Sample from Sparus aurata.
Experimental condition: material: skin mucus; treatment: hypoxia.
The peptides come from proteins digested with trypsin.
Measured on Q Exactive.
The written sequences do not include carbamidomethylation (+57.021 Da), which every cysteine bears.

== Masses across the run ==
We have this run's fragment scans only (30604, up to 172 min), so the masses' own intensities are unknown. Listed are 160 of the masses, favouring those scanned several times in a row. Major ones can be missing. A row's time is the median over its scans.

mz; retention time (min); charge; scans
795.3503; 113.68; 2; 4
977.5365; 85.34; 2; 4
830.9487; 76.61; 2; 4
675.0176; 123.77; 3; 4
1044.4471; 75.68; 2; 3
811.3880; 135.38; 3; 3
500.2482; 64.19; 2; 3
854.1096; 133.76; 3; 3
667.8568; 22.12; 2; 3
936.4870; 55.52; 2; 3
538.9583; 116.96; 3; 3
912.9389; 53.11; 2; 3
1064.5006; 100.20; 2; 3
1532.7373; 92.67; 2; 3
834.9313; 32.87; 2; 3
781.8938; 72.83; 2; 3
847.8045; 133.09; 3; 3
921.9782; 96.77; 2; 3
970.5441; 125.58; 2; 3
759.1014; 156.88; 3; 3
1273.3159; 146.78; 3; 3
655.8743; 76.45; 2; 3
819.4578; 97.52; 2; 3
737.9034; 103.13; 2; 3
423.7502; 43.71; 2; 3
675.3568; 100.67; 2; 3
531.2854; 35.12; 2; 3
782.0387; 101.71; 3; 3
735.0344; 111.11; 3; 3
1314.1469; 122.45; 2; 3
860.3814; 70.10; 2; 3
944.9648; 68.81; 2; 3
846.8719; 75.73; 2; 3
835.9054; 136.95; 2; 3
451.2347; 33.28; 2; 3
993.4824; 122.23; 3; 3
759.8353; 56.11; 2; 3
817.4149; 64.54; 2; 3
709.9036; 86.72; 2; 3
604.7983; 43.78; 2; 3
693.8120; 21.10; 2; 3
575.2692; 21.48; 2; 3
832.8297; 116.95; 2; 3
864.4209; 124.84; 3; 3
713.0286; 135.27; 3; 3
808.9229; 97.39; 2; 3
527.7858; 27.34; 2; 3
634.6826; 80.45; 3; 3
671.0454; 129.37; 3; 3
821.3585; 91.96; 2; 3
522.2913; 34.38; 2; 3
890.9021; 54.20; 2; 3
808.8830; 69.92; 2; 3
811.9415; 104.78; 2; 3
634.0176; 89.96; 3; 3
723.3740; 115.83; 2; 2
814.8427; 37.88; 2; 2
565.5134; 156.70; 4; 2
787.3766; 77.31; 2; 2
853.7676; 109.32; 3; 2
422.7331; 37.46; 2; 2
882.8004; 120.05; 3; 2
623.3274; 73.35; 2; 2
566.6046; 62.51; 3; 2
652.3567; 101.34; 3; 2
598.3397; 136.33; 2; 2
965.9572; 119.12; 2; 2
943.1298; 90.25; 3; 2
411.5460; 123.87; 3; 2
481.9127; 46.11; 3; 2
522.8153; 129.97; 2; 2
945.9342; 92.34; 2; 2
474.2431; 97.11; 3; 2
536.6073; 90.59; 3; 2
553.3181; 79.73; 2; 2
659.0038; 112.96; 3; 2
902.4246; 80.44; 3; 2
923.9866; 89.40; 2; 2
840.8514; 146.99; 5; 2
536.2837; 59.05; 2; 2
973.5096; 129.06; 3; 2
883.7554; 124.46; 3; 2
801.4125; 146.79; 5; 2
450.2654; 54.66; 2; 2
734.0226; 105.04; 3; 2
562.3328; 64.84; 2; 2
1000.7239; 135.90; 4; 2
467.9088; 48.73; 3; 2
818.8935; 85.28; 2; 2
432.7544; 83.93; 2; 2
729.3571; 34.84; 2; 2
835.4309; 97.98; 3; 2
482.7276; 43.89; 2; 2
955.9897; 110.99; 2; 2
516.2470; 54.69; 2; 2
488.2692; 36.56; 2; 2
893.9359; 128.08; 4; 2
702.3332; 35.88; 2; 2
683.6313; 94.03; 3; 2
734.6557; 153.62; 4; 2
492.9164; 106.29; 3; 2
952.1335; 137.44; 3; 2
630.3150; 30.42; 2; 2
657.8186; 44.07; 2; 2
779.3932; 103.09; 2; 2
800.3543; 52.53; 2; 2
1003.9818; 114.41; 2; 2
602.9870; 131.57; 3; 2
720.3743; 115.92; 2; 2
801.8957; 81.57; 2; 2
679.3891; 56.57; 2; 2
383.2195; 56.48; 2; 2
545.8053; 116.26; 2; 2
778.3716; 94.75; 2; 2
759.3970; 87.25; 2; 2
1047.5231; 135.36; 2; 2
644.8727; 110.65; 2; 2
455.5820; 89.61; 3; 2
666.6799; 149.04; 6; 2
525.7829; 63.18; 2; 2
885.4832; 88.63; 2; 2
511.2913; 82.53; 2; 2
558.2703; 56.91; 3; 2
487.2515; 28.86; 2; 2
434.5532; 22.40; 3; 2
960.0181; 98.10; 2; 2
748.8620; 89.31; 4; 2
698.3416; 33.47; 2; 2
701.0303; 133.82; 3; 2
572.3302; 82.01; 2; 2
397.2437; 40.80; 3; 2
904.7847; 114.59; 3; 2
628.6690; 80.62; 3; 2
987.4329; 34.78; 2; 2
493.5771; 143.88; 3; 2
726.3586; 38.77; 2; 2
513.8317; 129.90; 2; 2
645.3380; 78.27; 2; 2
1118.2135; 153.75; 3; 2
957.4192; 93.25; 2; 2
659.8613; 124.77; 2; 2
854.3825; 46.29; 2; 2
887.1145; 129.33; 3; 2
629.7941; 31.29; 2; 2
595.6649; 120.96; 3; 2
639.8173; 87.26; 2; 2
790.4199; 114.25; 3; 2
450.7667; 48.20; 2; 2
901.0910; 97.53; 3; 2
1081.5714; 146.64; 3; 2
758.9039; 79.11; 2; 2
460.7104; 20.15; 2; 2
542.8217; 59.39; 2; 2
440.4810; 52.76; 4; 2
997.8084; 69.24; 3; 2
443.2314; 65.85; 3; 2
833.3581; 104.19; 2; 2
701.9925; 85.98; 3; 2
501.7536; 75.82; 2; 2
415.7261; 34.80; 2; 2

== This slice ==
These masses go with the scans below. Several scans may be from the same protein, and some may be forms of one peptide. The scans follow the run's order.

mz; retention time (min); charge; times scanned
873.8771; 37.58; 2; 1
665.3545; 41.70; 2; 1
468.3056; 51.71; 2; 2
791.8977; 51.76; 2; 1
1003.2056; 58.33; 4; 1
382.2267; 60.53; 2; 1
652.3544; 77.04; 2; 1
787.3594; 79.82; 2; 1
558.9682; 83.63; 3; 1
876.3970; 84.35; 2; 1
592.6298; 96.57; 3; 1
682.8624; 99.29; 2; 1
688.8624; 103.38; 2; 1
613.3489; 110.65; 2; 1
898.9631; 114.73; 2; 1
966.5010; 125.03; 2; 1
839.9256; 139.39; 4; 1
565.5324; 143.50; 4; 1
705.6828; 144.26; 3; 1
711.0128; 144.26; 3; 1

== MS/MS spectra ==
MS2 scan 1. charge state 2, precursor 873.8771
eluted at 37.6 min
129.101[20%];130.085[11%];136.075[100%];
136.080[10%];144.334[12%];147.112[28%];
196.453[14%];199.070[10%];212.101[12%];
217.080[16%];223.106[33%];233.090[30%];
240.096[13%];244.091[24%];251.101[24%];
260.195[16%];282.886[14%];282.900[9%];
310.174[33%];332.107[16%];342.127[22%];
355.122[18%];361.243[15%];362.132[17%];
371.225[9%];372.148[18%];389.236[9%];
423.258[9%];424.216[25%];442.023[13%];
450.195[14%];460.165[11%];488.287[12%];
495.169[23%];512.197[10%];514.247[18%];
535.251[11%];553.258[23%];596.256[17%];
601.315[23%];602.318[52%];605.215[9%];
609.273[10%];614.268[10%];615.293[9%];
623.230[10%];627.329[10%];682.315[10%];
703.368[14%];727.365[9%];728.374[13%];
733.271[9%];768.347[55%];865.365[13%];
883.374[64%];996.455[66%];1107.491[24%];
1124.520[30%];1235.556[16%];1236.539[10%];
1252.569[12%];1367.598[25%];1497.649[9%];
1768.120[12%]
Best candidate: YSEDQQLDSQENYK [firm, 99%]
Peak assignments: y(1)-18 129.10; y(1)-17 130.09; imm Y 136.08; y(1) 147.11; internal-SE-18 199.07; internal-SE 217.08; a(2) 223.11; b(2)-18 233.09; internal-DQ 244.09; b(2) 251.10; y(2) 310.17; internal-SED 332.11; b(3)-18 362.13; internal-DQQ 372.15; y(3) 424.22; internal-SEDQ 460.17; b(4) 495.17; y(4)-18 535.25; y(4) 553.26; b(5)-18 605.22; b(5) 623.23; b(6)-18 733.27; y(6) 768.35; y(7) 883.37; y(8) 996.46; y(9)-17 1107.49; y(9) 1124.52; y(10)-17 1235.56; y(10) 1252.57; y(11) 1367.60

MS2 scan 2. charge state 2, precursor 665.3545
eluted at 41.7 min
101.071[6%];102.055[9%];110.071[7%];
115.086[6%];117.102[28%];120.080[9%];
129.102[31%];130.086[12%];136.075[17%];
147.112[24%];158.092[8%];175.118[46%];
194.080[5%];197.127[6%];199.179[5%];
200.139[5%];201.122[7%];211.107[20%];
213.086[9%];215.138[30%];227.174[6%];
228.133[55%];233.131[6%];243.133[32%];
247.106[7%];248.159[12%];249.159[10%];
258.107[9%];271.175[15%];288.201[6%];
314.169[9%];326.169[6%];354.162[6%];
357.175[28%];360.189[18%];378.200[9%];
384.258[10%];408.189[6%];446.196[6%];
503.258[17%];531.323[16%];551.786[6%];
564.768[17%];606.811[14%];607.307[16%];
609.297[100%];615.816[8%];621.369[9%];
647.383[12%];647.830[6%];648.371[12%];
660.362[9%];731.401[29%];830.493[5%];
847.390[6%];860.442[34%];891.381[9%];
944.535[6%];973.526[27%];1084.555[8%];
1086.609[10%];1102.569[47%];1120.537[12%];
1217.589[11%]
Best candidate: VQELEAELRDK [firm, 99%]
Peak assignments: imm Q 101.07; imm E 102.06; y(1)-18 129.10; y(1)-17 130.09; y(1) 147.11; a(2) 200.14; b(2)-17 211.11; b(2) 228.13; internal-LEA 314.17; b(3) 357.18; y(4) 531.32; y(9)^2+ 551.79; y(10)-18^2+ 606.81; y(10)-17^2+ 607.31; y(10)^2+ 615.82; y(5) 660.36; y(6) 731.40; y(7) 860.44; y(8) 973.53; y(9)-18 1084.56; y(9) 1102.57

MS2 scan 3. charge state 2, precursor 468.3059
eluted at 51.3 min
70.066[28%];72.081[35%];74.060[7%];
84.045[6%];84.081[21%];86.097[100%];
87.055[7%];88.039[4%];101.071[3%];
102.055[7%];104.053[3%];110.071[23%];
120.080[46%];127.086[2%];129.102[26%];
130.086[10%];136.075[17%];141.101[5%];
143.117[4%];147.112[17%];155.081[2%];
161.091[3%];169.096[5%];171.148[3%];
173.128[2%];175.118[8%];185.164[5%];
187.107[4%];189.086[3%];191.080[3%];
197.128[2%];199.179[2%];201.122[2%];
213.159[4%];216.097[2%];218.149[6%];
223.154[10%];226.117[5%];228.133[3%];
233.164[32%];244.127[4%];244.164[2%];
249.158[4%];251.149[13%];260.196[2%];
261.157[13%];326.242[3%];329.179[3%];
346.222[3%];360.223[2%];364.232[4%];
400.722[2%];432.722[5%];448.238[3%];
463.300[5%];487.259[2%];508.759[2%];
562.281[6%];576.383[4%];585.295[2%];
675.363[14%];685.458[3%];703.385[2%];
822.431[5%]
Best candidate: HLIVLVNK [firm, 99%]
Peak assignments: imm V 72.08; imm K-17 84.08; imm L/I 86.10; imm N 87.06; imm H 110.07; y(1)-18 129.10; y(1)-17 130.09; y(1) 147.11; internal-IV-28 185.16; internal-IV 213.16; a(2) 223.15; y(2)-17 244.13; b(2) 251.15; y(2) 261.16; internal-LIV 326.24; b(3)-18 346.22; y(3) 360.22; b(3) 364.23; b(4) 463.30; b(5) 576.38; y(6) 685.46
Probably mixed in: LFLNTEAK, charge 2, m/z 468.26; its peaks: y(2) 218.15; y(4) 448.24; y(5) 562.28; y(6) 675.36; y(7) 822.43

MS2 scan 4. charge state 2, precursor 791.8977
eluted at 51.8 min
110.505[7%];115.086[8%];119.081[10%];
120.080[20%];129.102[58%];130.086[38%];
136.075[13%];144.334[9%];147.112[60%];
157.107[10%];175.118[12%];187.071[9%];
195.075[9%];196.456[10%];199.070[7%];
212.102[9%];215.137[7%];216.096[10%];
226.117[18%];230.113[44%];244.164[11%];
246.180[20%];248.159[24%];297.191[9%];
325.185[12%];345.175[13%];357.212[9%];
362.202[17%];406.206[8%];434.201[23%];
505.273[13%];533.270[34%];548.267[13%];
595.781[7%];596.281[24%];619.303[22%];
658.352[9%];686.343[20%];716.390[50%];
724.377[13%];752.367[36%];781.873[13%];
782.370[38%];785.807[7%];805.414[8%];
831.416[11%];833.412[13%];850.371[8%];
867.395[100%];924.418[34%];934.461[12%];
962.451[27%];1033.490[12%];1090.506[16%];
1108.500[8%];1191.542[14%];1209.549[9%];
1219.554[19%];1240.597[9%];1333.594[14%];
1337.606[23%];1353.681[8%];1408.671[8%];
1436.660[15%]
Best candidate: RFYEGVN[+0.9840]GPSTQVK [firm, 99%]
Peak assignments: imm F 120.08; y(1)-18 129.10; y(1)-17 130.09; imm Y 136.08; y(1) 147.11; internal-EG 187.07; internal-TQ-18 212.10; internal-TQ 230.11; y(2) 246.18; y(3)-17 357.21; b(7)^2+ 434.20; b(4) 596.28; y(7) 716.39; a(6) 724.38; b(6) 752.37; y(8) 831.42; b(7)-17 850.37; b(7) 867.40; b(8) 924.42; b(10) 1108.50; b(11)-18 1191.54; b(11) 1209.55; b(12) 1337.61; y(13)-18 1408.67

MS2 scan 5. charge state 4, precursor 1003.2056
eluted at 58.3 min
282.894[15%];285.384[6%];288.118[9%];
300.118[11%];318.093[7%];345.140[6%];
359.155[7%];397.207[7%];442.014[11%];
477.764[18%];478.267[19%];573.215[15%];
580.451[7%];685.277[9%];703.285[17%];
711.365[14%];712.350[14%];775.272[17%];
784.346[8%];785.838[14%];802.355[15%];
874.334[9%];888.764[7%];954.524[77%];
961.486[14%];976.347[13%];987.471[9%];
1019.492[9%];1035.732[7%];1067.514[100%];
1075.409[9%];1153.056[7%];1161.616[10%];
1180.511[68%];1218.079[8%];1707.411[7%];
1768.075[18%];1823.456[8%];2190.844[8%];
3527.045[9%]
Best candidate: SEAASQEVSNPSDSADSDVPPSPEQENVSDPPSEATKPK [tentative, 60%]
Peak assignments: b(3) 288.12; internal-PSD 300.12; internal-DSD 318.09; internal-SQE 345.14; b(4) 359.16; y(9)^2+ 477.76; y(9)^2+ 13C 478.27; internal-PSDSAD 573.22; b(7)-18 685.28; b(7) 703.29; b(8)-18 784.35; b(8) 802.36; y(9) 954.52; y(20)^2+ 1067.51; y(23)^2+ 1218.08

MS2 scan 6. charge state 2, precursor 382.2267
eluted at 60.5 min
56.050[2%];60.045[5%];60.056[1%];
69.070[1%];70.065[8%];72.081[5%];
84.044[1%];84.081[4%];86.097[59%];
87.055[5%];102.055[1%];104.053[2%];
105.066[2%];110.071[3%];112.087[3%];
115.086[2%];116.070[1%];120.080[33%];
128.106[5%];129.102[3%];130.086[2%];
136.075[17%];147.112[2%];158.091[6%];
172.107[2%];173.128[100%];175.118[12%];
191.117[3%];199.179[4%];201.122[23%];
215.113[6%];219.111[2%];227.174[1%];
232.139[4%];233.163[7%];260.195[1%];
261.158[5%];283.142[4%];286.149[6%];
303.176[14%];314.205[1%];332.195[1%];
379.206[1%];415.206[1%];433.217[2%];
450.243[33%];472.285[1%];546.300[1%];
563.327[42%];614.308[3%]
Best candidate: SILFAGR [firm, 99%]
Peak assignments: a(1) 60.05; imm L/I 86.10; imm R-17 112.09; imm F 120.08; y(1)-17 158.09; a(2) 173.13; y(1) 175.12; internal-FA-28 191.12; internal-IL-28 199.18; b(2) 201.12; y(2)-17 215.11; internal-FA 219.11; internal-IL 227.17; y(2) 232.14; internal-LF-28 233.16; internal-LF 261.16; y(3)-17 286.15; y(3) 303.18; b(3) 314.21; internal-LFA 332.20; y(4)-17 433.22; y(4) 450.24; y(5)-17 546.30; y(5) 563.33

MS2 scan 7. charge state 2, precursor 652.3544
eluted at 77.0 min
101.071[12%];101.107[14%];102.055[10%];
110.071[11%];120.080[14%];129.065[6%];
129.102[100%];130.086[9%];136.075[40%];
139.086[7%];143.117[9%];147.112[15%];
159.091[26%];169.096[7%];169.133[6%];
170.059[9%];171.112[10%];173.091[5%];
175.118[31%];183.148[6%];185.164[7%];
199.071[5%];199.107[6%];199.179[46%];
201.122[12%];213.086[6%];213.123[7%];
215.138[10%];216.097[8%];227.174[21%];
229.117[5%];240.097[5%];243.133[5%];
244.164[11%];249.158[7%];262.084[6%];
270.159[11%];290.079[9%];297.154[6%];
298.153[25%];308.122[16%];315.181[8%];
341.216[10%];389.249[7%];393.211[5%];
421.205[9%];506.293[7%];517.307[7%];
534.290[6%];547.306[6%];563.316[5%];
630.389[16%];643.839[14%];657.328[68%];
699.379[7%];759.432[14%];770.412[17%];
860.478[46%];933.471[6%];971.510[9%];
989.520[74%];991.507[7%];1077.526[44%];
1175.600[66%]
Best candidate: KWETELQTLR [firm, 99%]
Peak assignments: imm Q 101.07; a(1) 101.11; imm E 102.06; imm W 159.09; y(1) 175.12; b(2)-17 298.15; b(2) 315.18; y(3) 389.25; y(4) 517.31; y(5) 630.39; prec-17^2+ 643.84; y(6) 759.43; y(7) 860.48; y(8)-18 971.51; y(8) 989.52; y(9) 1175.60

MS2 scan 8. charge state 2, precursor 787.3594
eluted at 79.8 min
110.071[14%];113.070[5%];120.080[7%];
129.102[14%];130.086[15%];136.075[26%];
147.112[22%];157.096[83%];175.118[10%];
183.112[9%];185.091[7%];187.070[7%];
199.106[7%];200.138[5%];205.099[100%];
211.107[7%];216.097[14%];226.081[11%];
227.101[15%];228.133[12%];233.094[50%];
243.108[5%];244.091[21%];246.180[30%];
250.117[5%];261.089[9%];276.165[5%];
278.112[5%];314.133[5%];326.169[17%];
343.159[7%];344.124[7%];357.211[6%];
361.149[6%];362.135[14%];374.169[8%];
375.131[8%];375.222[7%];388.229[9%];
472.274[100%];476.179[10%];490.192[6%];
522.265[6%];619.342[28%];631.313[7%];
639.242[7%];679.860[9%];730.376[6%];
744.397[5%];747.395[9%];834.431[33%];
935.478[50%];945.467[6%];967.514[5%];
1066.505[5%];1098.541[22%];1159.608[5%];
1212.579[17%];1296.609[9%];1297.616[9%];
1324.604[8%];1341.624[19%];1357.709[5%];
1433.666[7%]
Best candidate: TMENYTSQFPEVK [good, 90%]
Peak assignments: imm F 120.08; y(1)-18 129.10; y(1)-17 130.09; imm Y 136.08; y(1) 147.11; internal-PE-28 199.11; a(2) 205.10; internal-SQ 216.10; internal-EN-18 226.08; internal-PE 227.10; b(2) 233.09; internal-EN 244.09; y(2) 246.18; internal-NY-28 250.12; internal-ME 261.09; internal-NY 278.11; internal-PEV 326.17; b(3)-18 344.12; y(3)-18 357.21; b(3) 362.14; internal-FPE 374.17; internal-MEN 375.13; y(3) 375.22; y(4) 472.27; b(4) 476.18; y(5) 619.34; b(5) 639.24; y(6)-17 730.38; y(6) 747.40; y(7) 834.43; y(8) 935.48; y(9) 1098.54; y(10) 1212.58; y(11)-17 1324.60; y(11) 1341.62
Probably mixed in: LNDQVNQLHSTYNSLQDNVR, charge 3, m/z 786.72; its peaks: y(1) 175.12; b(2) 228.13; b(3) 343.16; y(3) 388.23; y(5) 631.31; y(6) 744.40; y(8) 945.47; y(11) 1296.61; y(12) 1433.67

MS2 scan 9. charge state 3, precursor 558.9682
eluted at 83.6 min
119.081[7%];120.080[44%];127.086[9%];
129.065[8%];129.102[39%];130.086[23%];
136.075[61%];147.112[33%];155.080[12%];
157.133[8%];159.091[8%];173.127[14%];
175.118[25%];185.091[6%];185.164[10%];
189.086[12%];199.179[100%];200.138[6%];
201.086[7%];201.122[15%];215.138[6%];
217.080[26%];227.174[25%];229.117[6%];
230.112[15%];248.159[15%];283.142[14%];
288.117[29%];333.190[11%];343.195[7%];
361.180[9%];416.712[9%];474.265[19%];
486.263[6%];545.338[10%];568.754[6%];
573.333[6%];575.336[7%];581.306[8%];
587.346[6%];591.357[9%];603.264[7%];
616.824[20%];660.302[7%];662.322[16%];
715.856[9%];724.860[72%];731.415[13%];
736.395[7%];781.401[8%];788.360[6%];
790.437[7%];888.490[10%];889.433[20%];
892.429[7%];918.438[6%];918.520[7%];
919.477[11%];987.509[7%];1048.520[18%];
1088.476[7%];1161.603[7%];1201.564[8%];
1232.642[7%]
Best candidate: LISEALEEGRSELTK [firm, 99%]
Peak assignments: y(1)-18 129.10; y(1)-17 130.09; y(1) 147.11; a(2) 199.18; b(2) 227.17; y(2) 248.16; internal-SEA 288.12; internal-RSEL 486.26; y(10)^2+ 581.31; y(11)^2+ 616.82; y(13)-18^2+ 715.86; y(13)^2+ 724.86; y(14)^2+ 781.40; y(7) 790.44; y(8) 919.48; y(9) 1048.52; y(10) 1161.60; y(11) 1232.64

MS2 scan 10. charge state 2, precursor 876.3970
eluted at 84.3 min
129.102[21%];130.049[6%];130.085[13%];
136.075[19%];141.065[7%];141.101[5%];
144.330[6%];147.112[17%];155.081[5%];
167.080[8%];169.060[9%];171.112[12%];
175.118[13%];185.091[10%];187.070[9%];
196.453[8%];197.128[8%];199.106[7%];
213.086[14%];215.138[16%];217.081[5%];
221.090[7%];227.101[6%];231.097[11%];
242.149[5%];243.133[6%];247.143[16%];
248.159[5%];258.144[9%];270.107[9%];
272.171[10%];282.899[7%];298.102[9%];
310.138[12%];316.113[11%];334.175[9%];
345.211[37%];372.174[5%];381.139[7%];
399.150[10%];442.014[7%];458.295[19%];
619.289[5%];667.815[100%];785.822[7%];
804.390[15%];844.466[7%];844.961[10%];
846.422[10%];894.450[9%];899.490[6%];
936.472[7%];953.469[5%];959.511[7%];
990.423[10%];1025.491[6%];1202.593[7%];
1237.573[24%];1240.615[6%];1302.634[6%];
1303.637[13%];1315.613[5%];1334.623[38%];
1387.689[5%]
Best candidate: unassigned

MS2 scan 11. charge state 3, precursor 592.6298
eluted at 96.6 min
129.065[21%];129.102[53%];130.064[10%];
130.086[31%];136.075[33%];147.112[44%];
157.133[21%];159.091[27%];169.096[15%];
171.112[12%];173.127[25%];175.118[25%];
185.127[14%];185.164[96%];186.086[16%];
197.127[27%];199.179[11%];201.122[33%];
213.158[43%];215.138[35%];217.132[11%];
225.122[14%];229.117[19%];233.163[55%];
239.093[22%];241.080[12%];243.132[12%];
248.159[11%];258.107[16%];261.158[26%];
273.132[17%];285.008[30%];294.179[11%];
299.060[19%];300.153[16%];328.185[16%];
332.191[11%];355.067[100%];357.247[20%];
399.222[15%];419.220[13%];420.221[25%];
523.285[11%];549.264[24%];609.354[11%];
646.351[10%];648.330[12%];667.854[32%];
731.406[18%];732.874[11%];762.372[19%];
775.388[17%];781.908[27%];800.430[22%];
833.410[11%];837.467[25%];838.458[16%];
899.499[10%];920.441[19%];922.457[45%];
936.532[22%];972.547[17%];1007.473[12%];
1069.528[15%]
Best candidate: LVDALQESSANVESWK [firm, 99%]
Peak assignments: y(1)-18 129.10; y(1)-17 130.09; y(1) 147.11; imm W 159.09; a(2) 185.16; b(2) 213.16; internal-DAL 300.15; b(3) 328.19; b(4) 399.22; y(3) 420.22; y(4) 549.26; y(5) 648.33; y(6) 762.37; y(7) 833.41; y(8) 920.44; y(9) 1007.47

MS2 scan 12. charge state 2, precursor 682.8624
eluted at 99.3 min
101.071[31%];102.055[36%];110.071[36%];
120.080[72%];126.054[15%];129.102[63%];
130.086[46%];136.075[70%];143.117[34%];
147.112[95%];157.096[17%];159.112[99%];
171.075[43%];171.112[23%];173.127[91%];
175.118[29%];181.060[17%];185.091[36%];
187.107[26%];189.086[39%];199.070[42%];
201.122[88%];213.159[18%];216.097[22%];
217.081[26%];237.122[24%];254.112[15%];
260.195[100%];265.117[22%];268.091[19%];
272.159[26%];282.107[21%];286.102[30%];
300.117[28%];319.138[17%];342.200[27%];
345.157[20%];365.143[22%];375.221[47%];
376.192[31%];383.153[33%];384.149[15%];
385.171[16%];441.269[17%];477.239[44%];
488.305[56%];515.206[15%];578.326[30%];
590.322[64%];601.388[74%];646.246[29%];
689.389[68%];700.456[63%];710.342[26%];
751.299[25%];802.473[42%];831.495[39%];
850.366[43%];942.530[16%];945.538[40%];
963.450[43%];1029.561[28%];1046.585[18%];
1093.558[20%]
Best candidate: ESTTNMVILDIK selected as M+1 [good, 90%]
Peak assignments: a(1) 102.06; y(1)-18 129.10; y(1)-17 130.09; y(1) 147.11; a(2) 189.09; b(2)-18 199.07; b(2) 217.08; y(2) 260.20; b(3)-18 300.12; internal-ILD 342.20; internal-NMV 345.16; y(3) 375.22; internal-VILD 441.27; y(4) 488.31; b(5)-18 515.21; y(5) 601.39; b(6)-18 646.25; y(6) 700.46; y(7) 831.50; y(8) 945.54; y(9)-17 1029.56; y(9) 1046.59

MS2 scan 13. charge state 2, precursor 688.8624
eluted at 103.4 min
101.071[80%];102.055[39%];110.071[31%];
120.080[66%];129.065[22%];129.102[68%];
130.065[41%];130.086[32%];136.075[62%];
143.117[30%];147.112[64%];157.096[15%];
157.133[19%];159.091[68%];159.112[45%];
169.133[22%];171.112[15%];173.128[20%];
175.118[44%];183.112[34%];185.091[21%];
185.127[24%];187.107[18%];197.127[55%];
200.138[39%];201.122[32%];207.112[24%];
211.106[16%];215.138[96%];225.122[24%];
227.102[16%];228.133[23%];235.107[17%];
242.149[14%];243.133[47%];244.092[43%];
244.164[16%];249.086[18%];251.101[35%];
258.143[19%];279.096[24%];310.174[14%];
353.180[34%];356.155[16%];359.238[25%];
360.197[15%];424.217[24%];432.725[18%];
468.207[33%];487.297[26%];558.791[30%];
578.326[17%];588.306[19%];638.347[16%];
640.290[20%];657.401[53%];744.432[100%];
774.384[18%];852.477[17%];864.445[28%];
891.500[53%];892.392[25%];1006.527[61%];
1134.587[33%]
Best candidate: EIQDFSGLQALR [firm, 99%]
Peak assignments: imm Q 101.07; a(1) 102.06; imm F 120.08; y(1) 175.12; a(2) 215.14; b(2)-18 225.12; b(2) 243.13; internal-SGL 258.14; b(3)-18 353.18; y(3) 359.24; b(4)-18 468.21; y(4) 487.30; y(10)-18^2+ 558.79; y(6) 657.40; y(7) 744.43; y(8) 891.50; y(9) 1006.53; y(10) 1134.59

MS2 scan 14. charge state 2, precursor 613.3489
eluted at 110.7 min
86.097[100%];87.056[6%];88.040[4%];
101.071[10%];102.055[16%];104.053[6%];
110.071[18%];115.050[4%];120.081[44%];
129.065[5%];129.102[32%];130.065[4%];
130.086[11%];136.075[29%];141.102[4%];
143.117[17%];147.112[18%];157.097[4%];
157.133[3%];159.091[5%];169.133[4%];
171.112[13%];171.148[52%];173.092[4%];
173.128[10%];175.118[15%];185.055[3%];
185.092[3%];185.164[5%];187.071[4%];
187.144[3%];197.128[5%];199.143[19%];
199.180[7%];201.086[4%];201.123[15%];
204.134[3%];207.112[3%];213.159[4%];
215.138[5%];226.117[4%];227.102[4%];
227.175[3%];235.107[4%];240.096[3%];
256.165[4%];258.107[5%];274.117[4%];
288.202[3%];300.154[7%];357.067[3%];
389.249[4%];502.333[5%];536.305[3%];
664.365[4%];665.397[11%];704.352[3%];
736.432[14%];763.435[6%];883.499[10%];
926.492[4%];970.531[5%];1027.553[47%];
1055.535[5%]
Best candidate: VVGSFAYLTIR [firm, 99%]
Peak assignments: imm L/I 86.10; imm F 120.08; internal-VG-28 129.10; imm Y 136.08; internal-VG 157.10; a(2) 171.15; y(1) 175.12; internal-LT-28 187.14; internal-LT-18 197.13; b(2) 199.14; internal-SF-28 207.11; internal-LT 215.14; internal-SF 235.11; b(3) 256.17; y(2) 288.20; y(3) 389.25; y(4) 502.33; y(5) 665.40; y(6) 736.43; y(7) 883.50; y(8) 970.53; y(9) 1027.55

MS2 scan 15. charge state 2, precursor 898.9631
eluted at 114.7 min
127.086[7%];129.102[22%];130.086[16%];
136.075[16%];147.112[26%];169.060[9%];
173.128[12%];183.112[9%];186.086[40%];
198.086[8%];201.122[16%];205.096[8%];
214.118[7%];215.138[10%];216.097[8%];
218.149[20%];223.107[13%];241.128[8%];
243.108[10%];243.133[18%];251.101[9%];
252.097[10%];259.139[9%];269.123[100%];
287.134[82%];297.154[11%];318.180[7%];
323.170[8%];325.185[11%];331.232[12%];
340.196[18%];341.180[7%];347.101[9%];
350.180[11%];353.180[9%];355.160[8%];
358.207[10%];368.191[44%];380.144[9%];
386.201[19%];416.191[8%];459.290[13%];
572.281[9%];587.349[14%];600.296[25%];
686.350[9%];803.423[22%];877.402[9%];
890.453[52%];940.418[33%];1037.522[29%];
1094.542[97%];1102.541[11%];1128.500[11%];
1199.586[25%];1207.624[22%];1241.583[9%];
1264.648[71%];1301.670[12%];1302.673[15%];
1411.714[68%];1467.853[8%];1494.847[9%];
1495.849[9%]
Best candidate: ANTVFGLGFSSEQQLAK [firm, 99%]
Peak assignments: y(1)-18 129.10; y(1)-17 130.09; y(1) 147.11; b(2)-17 169.06; b(2) 186.09; internal-NT-18 198.09; y(2)-17 201.12; internal-FG 205.10; internal-NT 216.10; y(2) 218.15; a(3) 259.14; b(3)-18 269.12; b(3) 287.13; internal-FGL 318.18; y(3) 331.23; a(4) 358.21; b(4)-18 368.19; b(4) 386.20; y(4) 459.29; b(6)-18 572.28; y(5) 587.35; b(7)-17 686.35; y(7) 803.42; y(8) 890.45; y(9) 1037.52; y(10) 1094.54; y(11) 1207.62; y(12) 1264.65; y(13) 1411.71

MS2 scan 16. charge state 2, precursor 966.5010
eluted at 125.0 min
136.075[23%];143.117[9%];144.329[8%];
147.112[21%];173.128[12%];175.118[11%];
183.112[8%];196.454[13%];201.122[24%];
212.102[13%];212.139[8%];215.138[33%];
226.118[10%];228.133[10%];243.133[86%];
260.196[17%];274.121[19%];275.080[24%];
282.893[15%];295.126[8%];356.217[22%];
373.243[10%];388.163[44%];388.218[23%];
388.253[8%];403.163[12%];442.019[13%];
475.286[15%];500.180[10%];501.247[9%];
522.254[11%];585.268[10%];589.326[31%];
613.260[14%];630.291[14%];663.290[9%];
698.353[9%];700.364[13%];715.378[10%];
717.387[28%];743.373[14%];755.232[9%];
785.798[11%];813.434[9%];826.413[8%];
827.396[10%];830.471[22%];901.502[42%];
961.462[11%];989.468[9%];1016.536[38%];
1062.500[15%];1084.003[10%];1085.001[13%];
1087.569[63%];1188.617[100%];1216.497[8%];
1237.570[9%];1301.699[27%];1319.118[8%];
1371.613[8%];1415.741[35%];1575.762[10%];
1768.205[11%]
Best candidate: none found

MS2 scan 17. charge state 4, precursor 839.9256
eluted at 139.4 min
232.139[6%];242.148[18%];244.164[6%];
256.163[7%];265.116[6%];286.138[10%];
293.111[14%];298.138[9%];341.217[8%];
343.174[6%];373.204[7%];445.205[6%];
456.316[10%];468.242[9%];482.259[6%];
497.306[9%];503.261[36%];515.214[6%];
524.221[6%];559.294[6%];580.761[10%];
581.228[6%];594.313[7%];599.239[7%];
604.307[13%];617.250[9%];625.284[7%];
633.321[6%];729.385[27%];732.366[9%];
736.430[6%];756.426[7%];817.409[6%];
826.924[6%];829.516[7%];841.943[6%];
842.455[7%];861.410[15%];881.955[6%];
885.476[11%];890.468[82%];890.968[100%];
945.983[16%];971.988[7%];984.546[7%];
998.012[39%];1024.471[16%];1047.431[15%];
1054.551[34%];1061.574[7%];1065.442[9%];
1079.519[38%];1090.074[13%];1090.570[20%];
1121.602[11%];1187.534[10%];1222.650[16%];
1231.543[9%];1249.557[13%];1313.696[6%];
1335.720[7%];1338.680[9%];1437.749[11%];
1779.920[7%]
Best candidate: SSSGGPGSPYTSLAISQPAEFITHVELNRPEK [good, 90%]
Peak assignments: internal-YT 265.12; internal-PAE 298.14; y(3) 373.20; internal-PAEF 445.21; b(8)-18 599.24; b(8) 617.25; internal-PYTSLA 633.32; y(6) 756.43; y(14)^2+ 841.94; y(15)-17^2+ 881.96; y(7) 885.48; y(15)^2+ 890.47; y(15)^2+ 13C 890.97; y(16)-17^2+ 945.98; y(8) 984.55; y(17)^2+ 998.01; b(12)-18 1047.43; y(18)^2+ 1054.55; b(12) 1065.44; y(19)^2+ 1090.07; y(19)^2+ 13C 1090.57; y(9) 1121.60; y(10) 1222.65; b(14)-18 1231.54; b(14) 1249.56; y(11) 1335.72; y(15) 1779.92

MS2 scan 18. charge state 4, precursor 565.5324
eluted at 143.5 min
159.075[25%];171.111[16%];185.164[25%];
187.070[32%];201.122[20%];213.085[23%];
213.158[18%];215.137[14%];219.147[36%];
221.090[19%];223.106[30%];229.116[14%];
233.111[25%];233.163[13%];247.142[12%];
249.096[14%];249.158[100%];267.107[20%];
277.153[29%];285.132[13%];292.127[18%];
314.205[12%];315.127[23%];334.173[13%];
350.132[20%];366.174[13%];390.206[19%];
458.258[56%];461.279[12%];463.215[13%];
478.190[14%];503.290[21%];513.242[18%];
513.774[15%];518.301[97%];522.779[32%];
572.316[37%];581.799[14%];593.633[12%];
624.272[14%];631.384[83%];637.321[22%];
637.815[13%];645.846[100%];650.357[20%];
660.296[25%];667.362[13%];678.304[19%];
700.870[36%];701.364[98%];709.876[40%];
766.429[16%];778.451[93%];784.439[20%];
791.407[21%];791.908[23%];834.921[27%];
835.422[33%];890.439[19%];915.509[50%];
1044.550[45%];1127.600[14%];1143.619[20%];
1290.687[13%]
Best candidate: LYGEQSYQFVEHFLGGTRK [good, 90%]
Peak assignments: internal-GT 159.08; internal-LG 171.11; internal-GE 187.07; internal-VE-28 201.12; internal-FV-28 219.15; internal-YG 221.09; internal-VE 229.12; internal-FV 247.14; internal-EH-18 249.10; a(2) 249.16; internal-EH 267.11; b(2) 277.15; internal-HF 285.13; internal-YQ 292.13; internal-GEQ 315.13; b(3) 334.17; internal-YGE 350.13; internal-VEH 366.17; y(8)^2+ 458.26; y(4) 461.28; b(4) 463.22; internal-YGEQ 478.19; internal-FVEH 513.24; y(9)-18^2+ 513.77; y(5) 518.30; y(9)^2+ 522.78; y(10)^2+ 572.32; y(6) 631.38; y(11)^2+ 645.85; b(6)-18 660.30; b(6) 678.30; y(12)-18^2+ 700.87; y(12)-17^2+ 701.36; y(12)^2+ 709.88; y(7) 778.45; y(13)^2+ 791.41; y(13)^2+ 13C 791.91; y(14)^2+ 834.92; y(14)^2+ 13C 835.42; y(15)-17^2+ 890.44; y(8) 915.51; y(9) 1044.55; y(10) 1143.62; y(11) 1290.69

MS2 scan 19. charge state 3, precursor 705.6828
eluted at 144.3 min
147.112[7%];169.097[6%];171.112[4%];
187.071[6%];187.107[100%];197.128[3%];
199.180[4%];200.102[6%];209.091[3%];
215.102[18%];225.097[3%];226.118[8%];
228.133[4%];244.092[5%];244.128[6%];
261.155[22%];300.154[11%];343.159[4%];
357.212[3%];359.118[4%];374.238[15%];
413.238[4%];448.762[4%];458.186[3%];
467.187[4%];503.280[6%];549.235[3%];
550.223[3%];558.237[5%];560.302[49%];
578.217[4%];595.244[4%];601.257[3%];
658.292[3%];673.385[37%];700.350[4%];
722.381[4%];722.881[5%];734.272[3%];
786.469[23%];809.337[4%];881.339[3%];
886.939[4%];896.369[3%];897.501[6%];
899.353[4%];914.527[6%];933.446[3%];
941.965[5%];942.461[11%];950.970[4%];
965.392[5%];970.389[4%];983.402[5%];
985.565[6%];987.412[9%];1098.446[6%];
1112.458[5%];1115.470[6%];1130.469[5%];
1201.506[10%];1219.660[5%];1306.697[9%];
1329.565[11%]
Best candidate: DVQDDVHSSFAQLLGELNK [firm, 99%]
Peak assignments: y(1) 147.11; internal-LG 171.11; internal-GE 187.07; a(2) 187.11; internal-AQ 200.10; b(2) 215.10; internal-HS 225.10; internal-VQ 228.13; internal-QD 244.09; y(2)-17 244.13; y(2) 261.16; internal-LGE 300.15; b(3) 343.16; y(3)-17 357.21; internal-QDD 359.12; y(3) 374.24; internal-LLGE 413.24; y(8)-18^2+ 448.76; b(4) 458.19; internal-DDVH 467.19; y(4) 503.28; y(5) 560.30; b(11)^2+ 601.26; y(6) 673.39; y(13)^2+ 722.38; y(13)^2+ 13C 722.88; y(7) 786.47; b(7) 809.34; y(16)^2+ 886.94; b(8) 896.37; y(8)-17 897.50; y(8) 914.53; y(17)-18^2+ 941.97; y(17)-17^2+ 942.46; y(17)^2+ 950.97; b(9)-18 965.39; b(9) 983.40; y(9) 985.57; b(10)-18 1112.46; b(10) 1130.47; b(11) 1201.51; y(11) 1219.66; y(12) 1306.70; b(12) 1329.57

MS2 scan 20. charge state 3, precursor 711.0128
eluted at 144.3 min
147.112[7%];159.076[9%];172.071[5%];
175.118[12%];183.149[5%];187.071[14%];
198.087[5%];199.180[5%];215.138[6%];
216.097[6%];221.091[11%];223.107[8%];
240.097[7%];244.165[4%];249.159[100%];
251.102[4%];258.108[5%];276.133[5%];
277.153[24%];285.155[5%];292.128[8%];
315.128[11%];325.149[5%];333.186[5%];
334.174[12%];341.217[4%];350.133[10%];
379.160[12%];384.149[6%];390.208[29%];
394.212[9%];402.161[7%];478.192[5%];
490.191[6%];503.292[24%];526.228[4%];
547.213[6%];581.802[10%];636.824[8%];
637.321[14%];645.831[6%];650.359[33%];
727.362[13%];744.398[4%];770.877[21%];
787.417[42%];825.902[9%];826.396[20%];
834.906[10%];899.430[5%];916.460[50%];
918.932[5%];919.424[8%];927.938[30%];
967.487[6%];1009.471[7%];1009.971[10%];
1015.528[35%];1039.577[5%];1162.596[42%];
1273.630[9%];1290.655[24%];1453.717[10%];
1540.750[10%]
Against scan 18, this peptide measures about 128.08 Da lighter. Recurring here: that scan's b(2) and b(3). Shifted by that mass: scan 18's y(4) to 333.19 (y(3) here), y(5) to 390.21 (y(4) here), y(6) to 503.29 (y(5) here), y(7) to 650.36 (y(6) here), y(8) to 787.42 (y(7) here).
Best candidate: LYGEQSYQFVEHFLGGTR [firm, 99%]
Peak assignments: internal-GT 159.08; y(1) 175.12; internal-GE 187.07; internal-QS-18 198.09; internal-QS 216.10; internal-YG 221.09; internal-SY-28 223.11; internal-EQ-18 240.10; a(2) 249.16; internal-SY 251.10; internal-EQ 258.11; internal-QF 276.13; b(2) 277.15; internal-YQ 292.13; internal-GEQ 315.13; y(3) 333.19; b(3) 334.17; internal-YGE 350.13; internal-QSY 379.16; y(4) 390.21; y(7)^2+ 394.21; internal-GEQS 402.16; internal-YGEQ 478.19; y(5) 503.29; internal-SYQF 526.23; y(10)^2+ 581.80; y(11)-18^2+ 636.82; y(11)-17^2+ 637.32; y(11)^2+ 645.83; y(6) 650.36; y(12)^2+ 727.36; y(13)^2+ 770.88; y(7) 787.42; y(14)-18^2+ 825.90; y(14)-17^2+ 826.40; y(14)^2+ 834.91; y(15)^2+ 899.43; y(8) 916.46; y(16)-18^2+ 918.93; b(16)-18^2+ 919.42; y(16)^2+ 927.94; y(17)^2+ 1009.47; y(17)^2+ 13C 1009.97; y(9) 1015.53; y(10) 1162.60; y(11)-17 1273.63; y(11) 1290.66; y(12) 1453.72; y(13) 1540.75

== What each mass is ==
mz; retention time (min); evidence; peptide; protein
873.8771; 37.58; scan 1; YSEDQQLDSQENYK; NACHT domain-containing protein (A0A671VLE3)
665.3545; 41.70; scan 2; VQELEAELRDK; HOMER2
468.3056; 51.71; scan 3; HLIVLVNK; gspt1l
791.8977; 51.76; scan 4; RFYEGVN[+0.9840]GPSTQVK; eef1da
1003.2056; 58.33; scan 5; SEAASQEVSNPSDSADSDVPPSPEQENVSDPPSEATKPK (uncertain); bin2b, if the peptide is right
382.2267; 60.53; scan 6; SILFAGR; Serpin B6 (A0A671Z396)
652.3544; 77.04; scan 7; KWETELQTLR; HOMER2
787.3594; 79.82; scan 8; TMENYTSQFPEVK; bin2b
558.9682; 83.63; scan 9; LISEALEEGRSELTK; NACHT domain-containing protein (A0A671VLE3)
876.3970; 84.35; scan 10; unlabelled; -
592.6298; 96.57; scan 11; LVDALQESSANVESWK; HOMER2
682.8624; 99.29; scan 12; ESTTNMVILDIK selected as M+1; -
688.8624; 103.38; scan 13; EIQDFSGLQALR; RANGAP1
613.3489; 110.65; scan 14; VVGSFAYLTIR; ARMT1
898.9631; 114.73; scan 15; ANTVFGLGFSSEQQLAK; HOMER2
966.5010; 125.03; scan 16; unlabelled; -
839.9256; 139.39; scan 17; SSSGGPGSPYTSLAISQPAEFITHVELNRPEK; ECH1
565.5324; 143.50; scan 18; LYGEQSYQFVEHFLGGTRK; Serpin B6 (A0A671Z396)
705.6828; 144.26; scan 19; DVQDDVHSSFAQLLGELNK; Serpin B6 (A0A671Z396)
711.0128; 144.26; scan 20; LYGEQSYQFVEHFLGGTR; Serpin B6 (A0A671Z396)

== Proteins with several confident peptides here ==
- Scans 1 and 9: 2 peptides of NACHT domain-containing protein (A0A671VLE3). These scans cover residues 504-517 and 928-942 of its 994 residues.
- Scans 2, 7, 11 and 15: 4 peptides of Homer scaffold protein 2 (HOMER2, A0A671Y710). These scans cover residues 82-98, 194-203, 209-224 and 265-275 of its 366 residues.
- Scans 6, 18, 19 and 20: 4 peptides of Serpin B6 (LOC115569725, A0A671Z396). These scans cover residues 106-124, 137-155 and 414-420 of its 425 residues.